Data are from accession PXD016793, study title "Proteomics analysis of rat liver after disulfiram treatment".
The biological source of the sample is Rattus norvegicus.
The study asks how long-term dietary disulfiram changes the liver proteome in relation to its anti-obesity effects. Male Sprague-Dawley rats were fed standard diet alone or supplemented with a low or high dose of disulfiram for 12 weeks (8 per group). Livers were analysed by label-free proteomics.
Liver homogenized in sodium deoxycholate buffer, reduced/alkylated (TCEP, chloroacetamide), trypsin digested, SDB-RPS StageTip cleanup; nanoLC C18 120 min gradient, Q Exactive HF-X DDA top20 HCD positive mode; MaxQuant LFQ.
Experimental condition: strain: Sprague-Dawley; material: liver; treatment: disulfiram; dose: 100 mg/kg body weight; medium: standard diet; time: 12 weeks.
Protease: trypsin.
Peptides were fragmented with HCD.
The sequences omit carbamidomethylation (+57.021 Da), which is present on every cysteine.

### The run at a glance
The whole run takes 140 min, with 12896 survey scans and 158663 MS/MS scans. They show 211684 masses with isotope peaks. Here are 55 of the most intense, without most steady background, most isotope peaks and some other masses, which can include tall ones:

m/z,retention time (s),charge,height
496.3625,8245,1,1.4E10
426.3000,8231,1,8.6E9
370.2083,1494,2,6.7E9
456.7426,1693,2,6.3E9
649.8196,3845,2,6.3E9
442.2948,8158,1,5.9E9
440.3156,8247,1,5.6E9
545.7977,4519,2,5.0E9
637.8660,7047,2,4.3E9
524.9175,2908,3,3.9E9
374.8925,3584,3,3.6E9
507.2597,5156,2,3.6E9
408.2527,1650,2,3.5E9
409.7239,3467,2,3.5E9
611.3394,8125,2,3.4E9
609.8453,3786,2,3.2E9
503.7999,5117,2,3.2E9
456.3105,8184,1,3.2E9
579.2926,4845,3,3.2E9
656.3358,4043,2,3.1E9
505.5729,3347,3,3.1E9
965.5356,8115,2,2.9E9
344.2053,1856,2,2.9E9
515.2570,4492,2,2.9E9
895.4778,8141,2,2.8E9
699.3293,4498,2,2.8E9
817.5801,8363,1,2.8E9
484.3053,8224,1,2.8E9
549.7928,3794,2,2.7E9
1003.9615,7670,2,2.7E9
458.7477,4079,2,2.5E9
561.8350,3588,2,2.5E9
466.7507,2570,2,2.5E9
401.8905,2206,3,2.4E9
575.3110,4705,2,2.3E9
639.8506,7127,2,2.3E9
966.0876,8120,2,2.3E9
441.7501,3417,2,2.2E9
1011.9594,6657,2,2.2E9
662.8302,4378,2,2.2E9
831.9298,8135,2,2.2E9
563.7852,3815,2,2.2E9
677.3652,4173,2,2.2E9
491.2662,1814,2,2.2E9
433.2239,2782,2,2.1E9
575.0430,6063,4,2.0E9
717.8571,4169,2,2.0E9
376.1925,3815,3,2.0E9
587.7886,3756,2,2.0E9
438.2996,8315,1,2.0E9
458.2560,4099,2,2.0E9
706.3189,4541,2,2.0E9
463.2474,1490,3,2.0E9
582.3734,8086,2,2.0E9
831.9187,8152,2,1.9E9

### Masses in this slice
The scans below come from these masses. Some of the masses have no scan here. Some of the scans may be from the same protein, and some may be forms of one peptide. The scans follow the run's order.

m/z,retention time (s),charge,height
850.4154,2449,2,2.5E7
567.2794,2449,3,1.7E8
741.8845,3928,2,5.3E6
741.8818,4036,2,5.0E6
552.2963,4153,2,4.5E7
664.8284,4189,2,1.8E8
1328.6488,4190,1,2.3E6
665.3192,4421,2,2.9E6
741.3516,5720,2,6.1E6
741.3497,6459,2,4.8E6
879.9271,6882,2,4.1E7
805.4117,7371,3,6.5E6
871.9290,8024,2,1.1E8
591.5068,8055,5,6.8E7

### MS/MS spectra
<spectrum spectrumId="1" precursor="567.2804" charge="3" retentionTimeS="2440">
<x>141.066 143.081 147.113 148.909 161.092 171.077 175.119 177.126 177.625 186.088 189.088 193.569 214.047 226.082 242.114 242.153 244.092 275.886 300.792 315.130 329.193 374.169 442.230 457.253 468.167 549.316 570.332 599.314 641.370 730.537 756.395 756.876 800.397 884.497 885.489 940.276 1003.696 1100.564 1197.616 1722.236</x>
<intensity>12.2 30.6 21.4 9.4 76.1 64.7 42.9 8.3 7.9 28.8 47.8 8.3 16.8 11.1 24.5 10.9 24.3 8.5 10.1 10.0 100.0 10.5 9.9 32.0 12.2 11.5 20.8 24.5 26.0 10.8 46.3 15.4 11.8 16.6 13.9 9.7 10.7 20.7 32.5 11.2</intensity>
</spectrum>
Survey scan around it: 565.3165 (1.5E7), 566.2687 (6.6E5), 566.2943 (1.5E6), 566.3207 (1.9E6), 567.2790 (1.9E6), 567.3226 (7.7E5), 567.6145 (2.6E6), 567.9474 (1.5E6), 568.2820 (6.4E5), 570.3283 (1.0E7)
Assignments:
- y3, 329.19
- a2, 161.09
- b2-H2O, 171.08
- b2, 189.09
- y7, 756.40
- y1, 175.12
- y11, 1197.62
- y4, 457.25
- internal AN, 186.09
- y6, 641.37
- b3-H2O, 242.11
- y11++, 599.31
- internal NE, 244.09
- y5, 570.33
- y10, 1100.56
- y8, 884.50
- internal NE-H2O, 226.08
- b4, 374.17
- internal ANE, 315.13
- internal PSEK, 442.23
Plausible peptides:
1) TSANEPSEKDALQPGR (very strong, 99%)
Source protein: Fructose-1,6-bisphosphatase 1 (Fbp1, P19112)

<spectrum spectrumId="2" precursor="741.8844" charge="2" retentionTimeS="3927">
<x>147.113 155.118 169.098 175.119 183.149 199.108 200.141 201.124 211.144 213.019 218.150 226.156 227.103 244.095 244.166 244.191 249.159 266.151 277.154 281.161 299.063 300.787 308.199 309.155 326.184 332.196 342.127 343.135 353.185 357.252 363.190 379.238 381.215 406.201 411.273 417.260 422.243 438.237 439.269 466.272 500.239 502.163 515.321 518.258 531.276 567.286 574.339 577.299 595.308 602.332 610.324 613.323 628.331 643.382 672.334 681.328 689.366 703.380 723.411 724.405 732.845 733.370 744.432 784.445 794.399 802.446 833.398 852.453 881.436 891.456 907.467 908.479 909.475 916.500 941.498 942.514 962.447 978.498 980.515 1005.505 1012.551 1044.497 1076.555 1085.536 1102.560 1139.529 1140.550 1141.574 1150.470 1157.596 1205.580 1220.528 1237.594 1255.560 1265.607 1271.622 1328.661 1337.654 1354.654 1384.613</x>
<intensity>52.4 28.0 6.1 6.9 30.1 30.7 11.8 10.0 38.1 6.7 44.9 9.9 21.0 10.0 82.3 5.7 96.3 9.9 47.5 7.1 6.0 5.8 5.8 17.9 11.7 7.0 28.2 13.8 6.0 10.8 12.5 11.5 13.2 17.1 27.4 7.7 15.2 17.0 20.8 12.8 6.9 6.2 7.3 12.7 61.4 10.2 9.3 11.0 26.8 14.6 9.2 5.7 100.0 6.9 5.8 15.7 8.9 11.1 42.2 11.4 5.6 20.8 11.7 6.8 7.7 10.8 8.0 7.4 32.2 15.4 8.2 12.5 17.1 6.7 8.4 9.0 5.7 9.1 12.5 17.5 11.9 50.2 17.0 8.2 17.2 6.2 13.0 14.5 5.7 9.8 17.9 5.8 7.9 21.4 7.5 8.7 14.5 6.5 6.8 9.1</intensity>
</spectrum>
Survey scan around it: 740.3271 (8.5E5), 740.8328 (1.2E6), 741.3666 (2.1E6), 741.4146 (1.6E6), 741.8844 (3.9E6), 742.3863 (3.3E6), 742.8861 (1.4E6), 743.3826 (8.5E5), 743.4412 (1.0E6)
Assignments:
- y1, 147.11
- y9, 1044.50
- y2, 218.15
- y8, 881.44
- b1, 155.12
- a4, 411.27
- b4, 439.27
- precursor-NH3++, 733.37
- b3-NH3, 309.16
- b10, 1102.56
- y4, 438.24
- y6, 681.33
- b4-NH3, 422.24
- b5, 602.33
- y12, 1328.66
- y3, 381.22
- y10-NH3, 1140.55
- y2-H2O, 200.14
- b3, 326.18
- b7, 802.45
- y5, 567.29
- y2-NH3, 201.12
- y10, 1157.60
- a5, 574.34
- b6, 689.37
- y11, 1271.62
- b10-NH3, 1085.54
- y7, 794.40
- b11, 1265.61
- b7-H2O, 784.45
- b8, 916.50
- b6-NH3, 672.33
Plausible peptides:
1) (+26.02)-KGNIYSINEGYAK (strong, 90%)
Source protein: Fructose-1,6-bisphosphatase 1 (Fbp1, P19112)

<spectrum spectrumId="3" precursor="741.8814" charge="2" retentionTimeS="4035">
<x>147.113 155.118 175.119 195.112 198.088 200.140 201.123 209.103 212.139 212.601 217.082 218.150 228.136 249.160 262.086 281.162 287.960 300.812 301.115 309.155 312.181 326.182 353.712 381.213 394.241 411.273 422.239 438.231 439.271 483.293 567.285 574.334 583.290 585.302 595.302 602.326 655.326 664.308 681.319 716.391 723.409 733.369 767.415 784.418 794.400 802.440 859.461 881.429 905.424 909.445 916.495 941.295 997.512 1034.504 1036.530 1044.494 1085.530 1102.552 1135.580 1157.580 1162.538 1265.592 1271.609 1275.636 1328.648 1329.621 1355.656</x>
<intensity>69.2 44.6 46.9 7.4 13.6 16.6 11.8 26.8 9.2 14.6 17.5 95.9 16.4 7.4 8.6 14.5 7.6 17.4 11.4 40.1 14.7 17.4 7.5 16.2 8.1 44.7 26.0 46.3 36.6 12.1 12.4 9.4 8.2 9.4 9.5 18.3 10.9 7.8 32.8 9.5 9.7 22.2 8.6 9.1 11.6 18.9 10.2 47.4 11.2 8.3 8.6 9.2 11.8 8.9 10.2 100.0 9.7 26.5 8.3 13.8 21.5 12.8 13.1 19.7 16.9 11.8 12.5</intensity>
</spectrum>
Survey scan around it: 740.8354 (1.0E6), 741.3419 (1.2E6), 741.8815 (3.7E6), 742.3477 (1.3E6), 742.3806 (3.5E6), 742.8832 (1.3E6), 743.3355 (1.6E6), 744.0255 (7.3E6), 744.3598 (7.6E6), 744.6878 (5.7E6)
Same precursor as scan 2, but 2 min later. Shared peaks include that scan's y5, y6, y7, y8, y9, y10, y11 and y12.
Assignments:
- y9, 1044.49
- y2, 218.15
- y1, 147.11
- y8, 881.43
- y4, 438.23
- a4, 411.27
- b1, 155.12
- b3-NH3, 309.16
- b4, 439.27
- y6, 681.32
- b10, 1102.55
- b4-NH3, 422.24
- precursor-NH3++, 733.37
- b7, 802.44
- b5, 602.33
- b3, 326.18
- y12, 1328.65
- y2-H2O, 200.14
- internal NI, 228.14
- y3, 381.21
- y10, 1157.58
- y11, 1271.61
- b11, 1265.59
- y5, 567.29
- y2-NH3, 201.12
- y7, 794.40
- internal NEG, 301.12
- b10-NH3, 1085.53
- a5, 574.33
- b5-NH3, 585.30
- b2, 212.14
- b8, 916.50
- b2-NH3, 195.11
Plausible peptides:
1) (+26.02)-KGNIYSINEGYAK (strong, 90%)
Source protein: Fructose-1,6-bisphosphatase 1 (Fbp1, P19112)

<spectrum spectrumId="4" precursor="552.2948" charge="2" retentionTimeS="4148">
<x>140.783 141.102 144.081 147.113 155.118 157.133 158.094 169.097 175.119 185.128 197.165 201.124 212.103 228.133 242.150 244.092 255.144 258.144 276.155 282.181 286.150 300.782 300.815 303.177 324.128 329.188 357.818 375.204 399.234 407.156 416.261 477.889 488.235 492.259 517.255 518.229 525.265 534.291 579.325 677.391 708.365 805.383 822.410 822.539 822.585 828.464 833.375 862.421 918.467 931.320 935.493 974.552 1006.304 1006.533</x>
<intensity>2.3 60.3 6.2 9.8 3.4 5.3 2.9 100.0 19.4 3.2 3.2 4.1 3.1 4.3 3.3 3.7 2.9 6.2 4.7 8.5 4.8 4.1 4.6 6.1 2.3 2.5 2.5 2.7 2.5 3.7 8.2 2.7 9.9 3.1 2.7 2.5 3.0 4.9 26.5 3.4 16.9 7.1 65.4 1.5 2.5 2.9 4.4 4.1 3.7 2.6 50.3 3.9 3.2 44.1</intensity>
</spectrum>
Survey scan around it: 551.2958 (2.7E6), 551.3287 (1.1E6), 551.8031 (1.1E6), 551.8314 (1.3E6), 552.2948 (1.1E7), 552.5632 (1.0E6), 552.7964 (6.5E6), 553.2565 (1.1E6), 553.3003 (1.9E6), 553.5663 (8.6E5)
Assignments:
- b2, 169.10
- y6, 822.41
- a2, 141.10
- y7, 935.49
- y8, 1006.53
- y4, 579.33
- y1, 175.12
- y5, 708.37
- b3, 282.18
- y3, 416.26
- y6-NH3, 805.38
- y2, 303.18
- internal AI-CO, 157.13
- y2-NH3, 286.15
- internal IN, 228.13
- internal NE, 244.09
- y7-NH3, 918.47
- internal NEY, 407.16
- internal IQ, 242.15
- internal AI, 185.13
- b5, 525.27
- y1-NH3, 158.09
- y3-NH3, 399.23
Plausible peptides:
1) PAINEYIQR (very strong, 99%)
Source protein: Fructose-1,6-bisphosphatase 1 (Fbp1, P19112)

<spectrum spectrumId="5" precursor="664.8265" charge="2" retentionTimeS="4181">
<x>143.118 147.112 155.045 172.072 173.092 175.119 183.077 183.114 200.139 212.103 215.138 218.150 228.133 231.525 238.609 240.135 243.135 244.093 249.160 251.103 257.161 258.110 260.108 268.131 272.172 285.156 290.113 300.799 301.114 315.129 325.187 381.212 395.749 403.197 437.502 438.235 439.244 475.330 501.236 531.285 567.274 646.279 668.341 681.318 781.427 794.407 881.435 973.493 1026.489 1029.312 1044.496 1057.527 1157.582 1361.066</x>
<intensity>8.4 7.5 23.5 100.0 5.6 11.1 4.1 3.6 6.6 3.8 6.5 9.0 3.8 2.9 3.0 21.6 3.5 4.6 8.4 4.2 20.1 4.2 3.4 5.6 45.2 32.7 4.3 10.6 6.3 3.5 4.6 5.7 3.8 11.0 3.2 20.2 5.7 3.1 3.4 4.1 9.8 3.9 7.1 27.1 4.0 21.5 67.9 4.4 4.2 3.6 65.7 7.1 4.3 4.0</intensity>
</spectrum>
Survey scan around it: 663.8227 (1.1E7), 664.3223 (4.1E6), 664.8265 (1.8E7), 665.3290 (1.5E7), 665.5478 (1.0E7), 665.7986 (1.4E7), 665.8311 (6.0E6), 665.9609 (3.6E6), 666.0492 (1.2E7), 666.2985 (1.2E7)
Compared with scan 3, this peptide measures about 154.11 Da lighter. Recurring here: scan 3's y3, y4, y5, y6, y7, y8, y9 and y10. Shifted by that mass: scan 3's b3 to 172.07 (b2 here), b4 to 285.16 (b3 here).
Assignments:
- b2, 172.07
- y8, 881.44
- y9, 1044.50
- b3, 285.16
- y6, 681.32
- b2-NH3, 155.05
- y7, 794.41
- y4, 438.24
- a3, 257.16
- y5, 567.27
- y2, 218.15
- y1, 147.11
- y2-H2O, 200.14
- internal NEG, 301.11
- y3, 381.21
- b3-NH3, 268.13
- internal NE, 244.09
- y10, 1157.58
- internal YS, 251.10
- y9-H2O, 1026.49
- internal NI, 228.13
Plausible peptides:
1) GNIYSINEGYAK (very strong, 99%)
Source protein: Fructose-1,6-bisphosphatase 1 (Fbp1, P19112)

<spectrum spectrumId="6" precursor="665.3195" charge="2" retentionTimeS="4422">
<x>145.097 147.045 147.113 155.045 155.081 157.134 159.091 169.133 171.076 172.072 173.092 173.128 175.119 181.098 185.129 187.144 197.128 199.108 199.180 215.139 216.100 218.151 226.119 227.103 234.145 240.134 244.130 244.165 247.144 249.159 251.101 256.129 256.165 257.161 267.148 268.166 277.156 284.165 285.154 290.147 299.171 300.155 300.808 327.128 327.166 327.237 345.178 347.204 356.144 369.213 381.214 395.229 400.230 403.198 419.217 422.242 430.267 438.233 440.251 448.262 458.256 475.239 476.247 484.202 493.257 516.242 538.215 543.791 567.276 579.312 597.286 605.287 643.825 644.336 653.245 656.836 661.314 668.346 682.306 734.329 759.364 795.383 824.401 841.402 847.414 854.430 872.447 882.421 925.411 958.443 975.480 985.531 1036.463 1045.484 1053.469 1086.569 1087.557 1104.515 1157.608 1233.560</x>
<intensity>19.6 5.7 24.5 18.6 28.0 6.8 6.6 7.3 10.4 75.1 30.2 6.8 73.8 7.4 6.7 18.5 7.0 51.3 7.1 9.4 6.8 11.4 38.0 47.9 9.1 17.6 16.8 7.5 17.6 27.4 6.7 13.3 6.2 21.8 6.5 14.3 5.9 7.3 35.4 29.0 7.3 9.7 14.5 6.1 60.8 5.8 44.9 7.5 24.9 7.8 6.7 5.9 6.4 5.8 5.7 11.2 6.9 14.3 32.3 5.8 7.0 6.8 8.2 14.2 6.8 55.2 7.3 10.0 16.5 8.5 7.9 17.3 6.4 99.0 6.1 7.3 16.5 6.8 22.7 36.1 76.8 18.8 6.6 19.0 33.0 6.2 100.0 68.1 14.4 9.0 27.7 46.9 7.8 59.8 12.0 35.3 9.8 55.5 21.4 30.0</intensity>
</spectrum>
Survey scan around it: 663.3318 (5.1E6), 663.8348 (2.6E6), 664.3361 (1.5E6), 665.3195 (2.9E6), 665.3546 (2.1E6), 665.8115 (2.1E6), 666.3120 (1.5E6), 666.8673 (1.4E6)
Relative to scan 5, the neutral mass is about 0.99 Da heavier. Recurring here: scan 5's b2, b3, y1, y2, y3, y4 and y5. Shifted by that mass: that scan's y6 to 682.31, y7 to 795.38, y8 to 882.42, y9 to 1045.48.
Assignments:
- b2, 172.07
- y8, 882.42
- y9, 1045.48
- b3, 285.15
- y1, 147.11
- y6, 682.31
- a3, 257.16
- y7, 795.38
- b2-NH3, 155.05
- y5, 567.28
- y4, 438.23
- y2, 218.15
- y3, 381.21
- b3-H2O, 267.15
Plausible peptides:
1) GNIYSIN(+0.98)EGYAK (very strong, 99%)
Source protein: Fructose-1,6-bisphosphatase 1 (Fbp1, P19112)

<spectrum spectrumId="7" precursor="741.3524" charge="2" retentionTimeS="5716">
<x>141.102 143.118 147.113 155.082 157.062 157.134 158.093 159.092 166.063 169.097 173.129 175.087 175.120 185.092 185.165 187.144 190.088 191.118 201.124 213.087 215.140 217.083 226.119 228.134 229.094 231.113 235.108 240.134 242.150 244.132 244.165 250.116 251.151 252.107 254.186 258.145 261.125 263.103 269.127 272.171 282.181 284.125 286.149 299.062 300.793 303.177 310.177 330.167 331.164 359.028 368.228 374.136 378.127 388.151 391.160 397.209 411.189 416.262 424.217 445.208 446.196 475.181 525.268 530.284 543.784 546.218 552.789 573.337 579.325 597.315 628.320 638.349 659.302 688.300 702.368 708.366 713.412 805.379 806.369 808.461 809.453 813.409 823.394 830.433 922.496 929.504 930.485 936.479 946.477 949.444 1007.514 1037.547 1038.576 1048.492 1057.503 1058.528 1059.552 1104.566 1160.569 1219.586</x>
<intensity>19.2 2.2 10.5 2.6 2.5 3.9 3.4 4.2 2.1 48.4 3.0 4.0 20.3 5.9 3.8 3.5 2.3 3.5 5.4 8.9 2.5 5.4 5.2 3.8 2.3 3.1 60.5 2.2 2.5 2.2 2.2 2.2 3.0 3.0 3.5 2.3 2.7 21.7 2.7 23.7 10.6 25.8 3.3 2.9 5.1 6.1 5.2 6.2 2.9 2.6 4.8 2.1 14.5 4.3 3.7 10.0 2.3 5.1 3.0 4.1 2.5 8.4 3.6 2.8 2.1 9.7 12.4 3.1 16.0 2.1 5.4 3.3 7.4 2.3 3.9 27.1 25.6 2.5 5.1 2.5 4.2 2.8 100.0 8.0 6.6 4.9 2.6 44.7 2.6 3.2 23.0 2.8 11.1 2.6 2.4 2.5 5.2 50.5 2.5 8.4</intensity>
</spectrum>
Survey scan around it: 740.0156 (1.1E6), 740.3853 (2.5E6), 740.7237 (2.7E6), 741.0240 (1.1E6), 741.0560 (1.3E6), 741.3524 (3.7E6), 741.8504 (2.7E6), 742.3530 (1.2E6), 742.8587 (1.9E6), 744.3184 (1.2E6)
Relative to scan 4, the neutral mass is about 378.12 Da heavier. The peaks in common include that scan's y1, y2, y3, y4 and y5.
Assignments:
- y6, 823.39
- a2, 235.11
- y9, 1104.57
- internal PA, 169.10
- y7, 936.48
- y5, 708.37
- internal DPA, 284.13
- y8, 1007.51
- b2, 263.10
- y1, 175.12
- internal PA-CO, 141.10
- y4, 579.33
- b3, 378.13
- y9++, 552.79
- internal PAI, 282.18
- internal DPAI, 397.21
- b5, 546.22
- internal DP, 213.09
- b4, 475.18
- y10, 1219.59
- b6, 659.30
- y2, 303.18
- internal DP-CO, 185.09
- y3, 416.26
- y6-NH3, 806.37
- y1-NH3, 158.09
- y2-NH3, 286.15
- internal IQ, 242.15
- y6-H2O, 805.38
- y9-H2O++, 543.78
Plausible peptides:
1) DFDPAIN(+0.98)EYIQR (very strong, 99%)
Source protein: Fructose-1,6-bisphosphatase 1 (Fbp1, P19112)

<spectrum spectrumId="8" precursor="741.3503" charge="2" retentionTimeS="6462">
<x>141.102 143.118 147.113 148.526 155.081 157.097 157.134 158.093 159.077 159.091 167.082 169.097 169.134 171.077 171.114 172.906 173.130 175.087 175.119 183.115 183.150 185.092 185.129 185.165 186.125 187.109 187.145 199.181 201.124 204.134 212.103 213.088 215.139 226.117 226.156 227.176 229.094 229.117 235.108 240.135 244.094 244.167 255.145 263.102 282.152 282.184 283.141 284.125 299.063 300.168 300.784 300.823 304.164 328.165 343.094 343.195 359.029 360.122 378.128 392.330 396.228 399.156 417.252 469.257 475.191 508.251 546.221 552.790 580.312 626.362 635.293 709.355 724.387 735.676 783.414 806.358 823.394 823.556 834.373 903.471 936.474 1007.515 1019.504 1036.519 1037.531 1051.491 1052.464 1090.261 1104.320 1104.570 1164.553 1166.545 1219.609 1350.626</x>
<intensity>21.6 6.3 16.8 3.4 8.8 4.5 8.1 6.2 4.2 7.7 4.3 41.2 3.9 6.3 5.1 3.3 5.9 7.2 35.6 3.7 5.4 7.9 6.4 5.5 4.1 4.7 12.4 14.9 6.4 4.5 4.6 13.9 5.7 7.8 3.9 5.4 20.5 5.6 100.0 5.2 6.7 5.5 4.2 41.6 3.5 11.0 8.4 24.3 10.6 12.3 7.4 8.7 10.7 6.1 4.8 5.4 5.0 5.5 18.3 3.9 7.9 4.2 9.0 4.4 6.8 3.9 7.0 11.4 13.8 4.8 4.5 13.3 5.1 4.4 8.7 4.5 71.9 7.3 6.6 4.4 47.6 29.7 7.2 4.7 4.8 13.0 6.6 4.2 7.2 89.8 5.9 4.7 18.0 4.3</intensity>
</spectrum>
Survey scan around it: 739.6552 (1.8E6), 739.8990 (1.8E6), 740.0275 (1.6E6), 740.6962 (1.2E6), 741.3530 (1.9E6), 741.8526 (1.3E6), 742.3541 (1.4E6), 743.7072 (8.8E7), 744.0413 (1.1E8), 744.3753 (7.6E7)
The same precursor as scan 7, but 12 min later. A modification may sit on another residue here, which would move the fragments between the two sites. Shared peaks include that scan's b5, y1, y6, y7, y8, y9, y9++ and y10.
Assignments:
- a2, 235.11
- y9, 1104.57
- y6, 823.39
- y7, 936.47
- b2, 263.10
- internal PA, 169.10
- y1, 175.12
- y8, 1007.52
- internal DPA, 284.13
- internal PA-CO, 141.10
- b3, 378.13
- y10, 1219.61
- internal DP, 213.09
- y4, 580.31
- y5, 709.36
- y9++, 552.79
- internal PAI, 282.18
- y2, 304.16
- y3, 417.25
- internal AI-CO, 157.13
- internal PAIN, 396.23
- internal DP-CO, 185.09
- b5, 546.22
- b4, 475.19
- internal NE, 244.09
- internal AI, 185.13
- y1-NH3, 158.09
- b3-H2O, 360.12
- y6-NH3, 806.36
Plausible peptides:
1) DFDPAINEYIQ(+0.98)R (very strong, 99%)
Source protein: Fructose-1,6-bisphosphatase 1 (Fbp1, P19112)

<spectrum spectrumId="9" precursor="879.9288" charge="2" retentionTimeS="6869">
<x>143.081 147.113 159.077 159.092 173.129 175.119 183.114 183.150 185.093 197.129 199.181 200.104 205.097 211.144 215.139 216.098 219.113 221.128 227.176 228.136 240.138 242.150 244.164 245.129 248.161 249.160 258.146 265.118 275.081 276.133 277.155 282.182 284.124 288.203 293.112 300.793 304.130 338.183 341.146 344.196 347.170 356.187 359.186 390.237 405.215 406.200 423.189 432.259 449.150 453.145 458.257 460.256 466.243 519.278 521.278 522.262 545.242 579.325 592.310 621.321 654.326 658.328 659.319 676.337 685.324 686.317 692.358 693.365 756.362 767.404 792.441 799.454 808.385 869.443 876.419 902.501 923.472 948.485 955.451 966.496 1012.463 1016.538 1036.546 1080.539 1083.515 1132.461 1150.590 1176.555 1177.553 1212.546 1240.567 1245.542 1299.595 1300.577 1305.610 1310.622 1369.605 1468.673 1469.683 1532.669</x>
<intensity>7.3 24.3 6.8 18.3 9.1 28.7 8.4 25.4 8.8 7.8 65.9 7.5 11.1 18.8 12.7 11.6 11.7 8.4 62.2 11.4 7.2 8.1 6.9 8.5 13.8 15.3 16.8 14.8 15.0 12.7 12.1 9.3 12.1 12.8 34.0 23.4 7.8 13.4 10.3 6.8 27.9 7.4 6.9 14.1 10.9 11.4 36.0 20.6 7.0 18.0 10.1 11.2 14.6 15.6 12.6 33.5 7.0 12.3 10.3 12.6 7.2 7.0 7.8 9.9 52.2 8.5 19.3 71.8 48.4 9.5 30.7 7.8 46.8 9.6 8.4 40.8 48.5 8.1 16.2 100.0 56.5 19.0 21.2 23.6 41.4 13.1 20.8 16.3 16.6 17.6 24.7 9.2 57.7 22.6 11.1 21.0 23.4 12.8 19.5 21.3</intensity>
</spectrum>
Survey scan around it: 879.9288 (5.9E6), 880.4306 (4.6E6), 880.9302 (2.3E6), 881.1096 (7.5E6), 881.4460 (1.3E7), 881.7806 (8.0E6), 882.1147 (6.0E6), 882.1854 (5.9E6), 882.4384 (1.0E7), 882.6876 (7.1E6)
Assignments:
- y8, 966.50
- a2, 199.18
- b2, 227.18
- y5, 685.32
- y6, 756.36
- y8-CH4SO, 902.50
- y3, 423.19
- y4, 522.26
- y10, 1240.57
- y1, 147.11
- y9, 1080.54
- y11, 1369.61
- y12, 1532.67
- y12-CH4SO isotope, 1469.68
- y6-CH4SO, 692.36
- y9-CH4SO, 1016.54
- internal YEC, 453.15
- y2-H2O, 258.15
- b4, 519.28
- b3, 390.24
- y12-CH4SO, 1468.67
- y5-CH4SO, 621.32
- internal LYE, 406.20
- y11-CH4SO, 1305.61
- y4-CH4SO, 458.26
- y7, 869.44
- internal PIA, 282.18
- y8-H2O, 948.49
Plausible peptides:
1) LLYECNPIAYVM(+15.99)EK (very strong, 99%)
Source protein: Fructose-1,6-bisphosphatase 1 (Fbp1, P19112)
Likely interfering peptide: AAFGLSEAGFNTACLTK, 2+, precursor 879.43. Ions: b2 143.08, y2 248.16, b4 347.17, b5 460.26, y4 521.28, y5 592.31, y6 693.37

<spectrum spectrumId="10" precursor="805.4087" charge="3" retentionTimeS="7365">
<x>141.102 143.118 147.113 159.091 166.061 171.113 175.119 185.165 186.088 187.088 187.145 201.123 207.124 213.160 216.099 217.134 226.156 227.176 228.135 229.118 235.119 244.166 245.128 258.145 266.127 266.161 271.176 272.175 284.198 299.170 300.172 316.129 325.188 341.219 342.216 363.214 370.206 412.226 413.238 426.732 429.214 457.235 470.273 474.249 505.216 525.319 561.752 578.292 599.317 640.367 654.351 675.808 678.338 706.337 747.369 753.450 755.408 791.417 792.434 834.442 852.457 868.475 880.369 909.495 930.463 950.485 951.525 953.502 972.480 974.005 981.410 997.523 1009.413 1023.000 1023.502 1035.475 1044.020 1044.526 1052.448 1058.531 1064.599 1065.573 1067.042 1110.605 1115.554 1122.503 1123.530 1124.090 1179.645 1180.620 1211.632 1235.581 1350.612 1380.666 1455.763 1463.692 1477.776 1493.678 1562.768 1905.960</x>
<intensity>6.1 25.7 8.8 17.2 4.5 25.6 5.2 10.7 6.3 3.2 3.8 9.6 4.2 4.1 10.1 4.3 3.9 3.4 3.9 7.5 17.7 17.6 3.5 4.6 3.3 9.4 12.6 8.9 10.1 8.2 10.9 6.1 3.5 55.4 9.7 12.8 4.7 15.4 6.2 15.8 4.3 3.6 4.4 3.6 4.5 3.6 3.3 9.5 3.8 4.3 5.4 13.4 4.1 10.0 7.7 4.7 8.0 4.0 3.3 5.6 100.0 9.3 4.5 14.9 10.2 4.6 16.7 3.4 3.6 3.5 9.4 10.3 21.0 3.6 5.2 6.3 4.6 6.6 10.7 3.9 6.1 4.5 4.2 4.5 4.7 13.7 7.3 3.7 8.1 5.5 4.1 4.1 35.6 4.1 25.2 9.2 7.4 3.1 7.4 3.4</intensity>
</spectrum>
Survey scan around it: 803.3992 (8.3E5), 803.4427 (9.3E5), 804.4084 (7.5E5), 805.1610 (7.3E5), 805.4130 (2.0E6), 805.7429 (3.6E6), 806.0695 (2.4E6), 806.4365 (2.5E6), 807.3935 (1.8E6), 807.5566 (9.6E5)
Assignments:
- y7, 852.46
- b14, 1350.61
- b11, 1009.41
- y8, 951.53
- y7++, 426.73
- y3, 412.23
- b12, 1122.50
- a4, 271.18
- internal PTEIH, 578.29
- b15, 1463.69
- y1, 147.11
- b4, 299.17
- y10, 1179.65
- y6, 755.41
- b16, 1562.77
- b3, 186.09
- y9, 1064.60
- y7-H2O, 834.44
- y5, 654.35
- y18++ isotope, 1023.50
- b5, 370.21
- y2-NH3, 258.15
- b13, 1235.58
- y19++, 1058.53
- internal GGL, 228.14
- y4, 525.32
- y18++, 1023.00
- y17++, 972.48
Plausible peptides:
1) AGGLATTGNEDILDIVPTEIHQK and a sodium ion in place of a proton (+21.982 Da), position not fixed by the fragments (strong, 90%)
Source protein: Fructose-1,6-bisphosphatase 1 (Fbp1, P19112)

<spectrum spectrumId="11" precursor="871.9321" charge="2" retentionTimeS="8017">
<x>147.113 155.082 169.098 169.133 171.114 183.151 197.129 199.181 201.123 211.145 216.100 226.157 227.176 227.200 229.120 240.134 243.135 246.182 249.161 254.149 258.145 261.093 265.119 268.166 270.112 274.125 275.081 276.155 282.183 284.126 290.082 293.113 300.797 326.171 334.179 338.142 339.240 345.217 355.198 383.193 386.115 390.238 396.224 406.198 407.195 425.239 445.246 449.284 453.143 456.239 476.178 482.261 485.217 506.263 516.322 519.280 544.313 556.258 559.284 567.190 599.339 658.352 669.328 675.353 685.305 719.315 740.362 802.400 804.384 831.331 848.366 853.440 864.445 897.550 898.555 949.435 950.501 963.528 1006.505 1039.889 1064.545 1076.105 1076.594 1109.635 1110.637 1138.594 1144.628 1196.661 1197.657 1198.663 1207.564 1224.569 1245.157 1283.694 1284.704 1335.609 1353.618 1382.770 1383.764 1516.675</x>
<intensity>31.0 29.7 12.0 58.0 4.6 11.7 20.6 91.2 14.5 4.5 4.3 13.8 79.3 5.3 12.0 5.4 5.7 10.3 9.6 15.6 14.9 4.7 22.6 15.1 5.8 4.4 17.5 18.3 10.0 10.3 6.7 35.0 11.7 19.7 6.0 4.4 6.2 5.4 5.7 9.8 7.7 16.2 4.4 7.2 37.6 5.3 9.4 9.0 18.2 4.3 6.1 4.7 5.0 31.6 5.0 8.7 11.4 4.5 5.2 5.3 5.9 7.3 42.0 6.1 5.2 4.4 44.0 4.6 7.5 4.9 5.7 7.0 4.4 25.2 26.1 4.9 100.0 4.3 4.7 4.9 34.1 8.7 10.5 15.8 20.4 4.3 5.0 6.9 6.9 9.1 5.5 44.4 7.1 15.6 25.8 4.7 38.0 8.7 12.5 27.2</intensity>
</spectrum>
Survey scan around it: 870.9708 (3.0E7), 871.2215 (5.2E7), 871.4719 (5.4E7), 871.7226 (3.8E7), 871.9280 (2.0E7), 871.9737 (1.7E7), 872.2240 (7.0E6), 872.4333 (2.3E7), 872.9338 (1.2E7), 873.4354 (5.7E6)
Relative to scan 9, this peptide measures about 15.99 Da lighter. Shared peaks include that scan's b2, b3, b4 and y1. Shifted by that mass: that scan's y3 to 407.20, y4 to 506.26, y5 to 669.33, y6 to 740.36, y7 to 853.44.
Assignments:
- y8, 950.50
- a2, 199.18
- b2, 227.18
- y10, 1224.57
- y6, 740.36
- y5, 669.33
- y11, 1353.62
- y3, 407.20
- internal YE, 293.11
- y9, 1064.55
- y4, 506.26
- y1, 147.11
- y12, 1516.68
- internal YE-CO, 265.12
- y2, 276.16
- internal YEC, 453.14
- internal CN, 275.08
- b3, 390.24
- y2-H2O, 258.15
- internal PI-CO, 183.15
- internal PIAYV, 544.31
- internal PIA, 282.18
- internal PIAY, 445.25
- b4, 519.28
- internal LYE, 406.20
- y7, 853.44
- internal EC, 290.08
- internal PIAYVM, 675.35
- internal YECN, 567.19
- internal CNPI, 485.22
- y11-H2O, 1335.61
- internal PI, 211.15
- internal NPIA, 396.22
Plausible peptides:
1) LLYECNPIAYVMEK (very strong, 99%)
Source protein: Fructose-1,6-bisphosphatase 1 (Fbp1, P19112)

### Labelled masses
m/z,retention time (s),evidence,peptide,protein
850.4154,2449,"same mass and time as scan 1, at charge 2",TSANEPSEKDALQPGR,Fbp1
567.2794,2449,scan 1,TSANEPSEKDALQPGR,Fbp1
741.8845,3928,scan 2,(+26.02)-KGNIYSINEGYAK,Fbp1
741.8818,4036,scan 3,(+26.02)-KGNIYSINEGYAK,Fbp1
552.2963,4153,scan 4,PAINEYIQR,Fbp1
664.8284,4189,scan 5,GNIYSINEGYAK,Fbp1
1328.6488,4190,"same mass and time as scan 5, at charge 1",GNIYSINEGYAK,Fbp1
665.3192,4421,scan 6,GNIYSIN(+0.98)EGYAK,Fbp1
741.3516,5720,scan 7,DFDPAIN(+0.98)EYIQR,Fbp1
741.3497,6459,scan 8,DFDPAINEYIQ(+0.98)R,Fbp1
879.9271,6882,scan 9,LLYECNPIAYVM(+15.99)EK,Fbp1
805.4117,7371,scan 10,AGGLATTGNEDILDIVPTEIHQK + a sodium ion in place of a proton (+21.982 Da) (site open),Fbp1
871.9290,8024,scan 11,LLYECNPIAYVMEK,Fbp1
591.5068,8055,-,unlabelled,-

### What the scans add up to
- Scans 1, 2, 3, 4, 5, 6, 7, 8, 9, 10 and 11: 7 peptides of Fructose-1,6-bisphosphatase 1 (Fbp1, P19112). These scans cover residues 143-158, 206-230 and 278-314 of its 363 residues.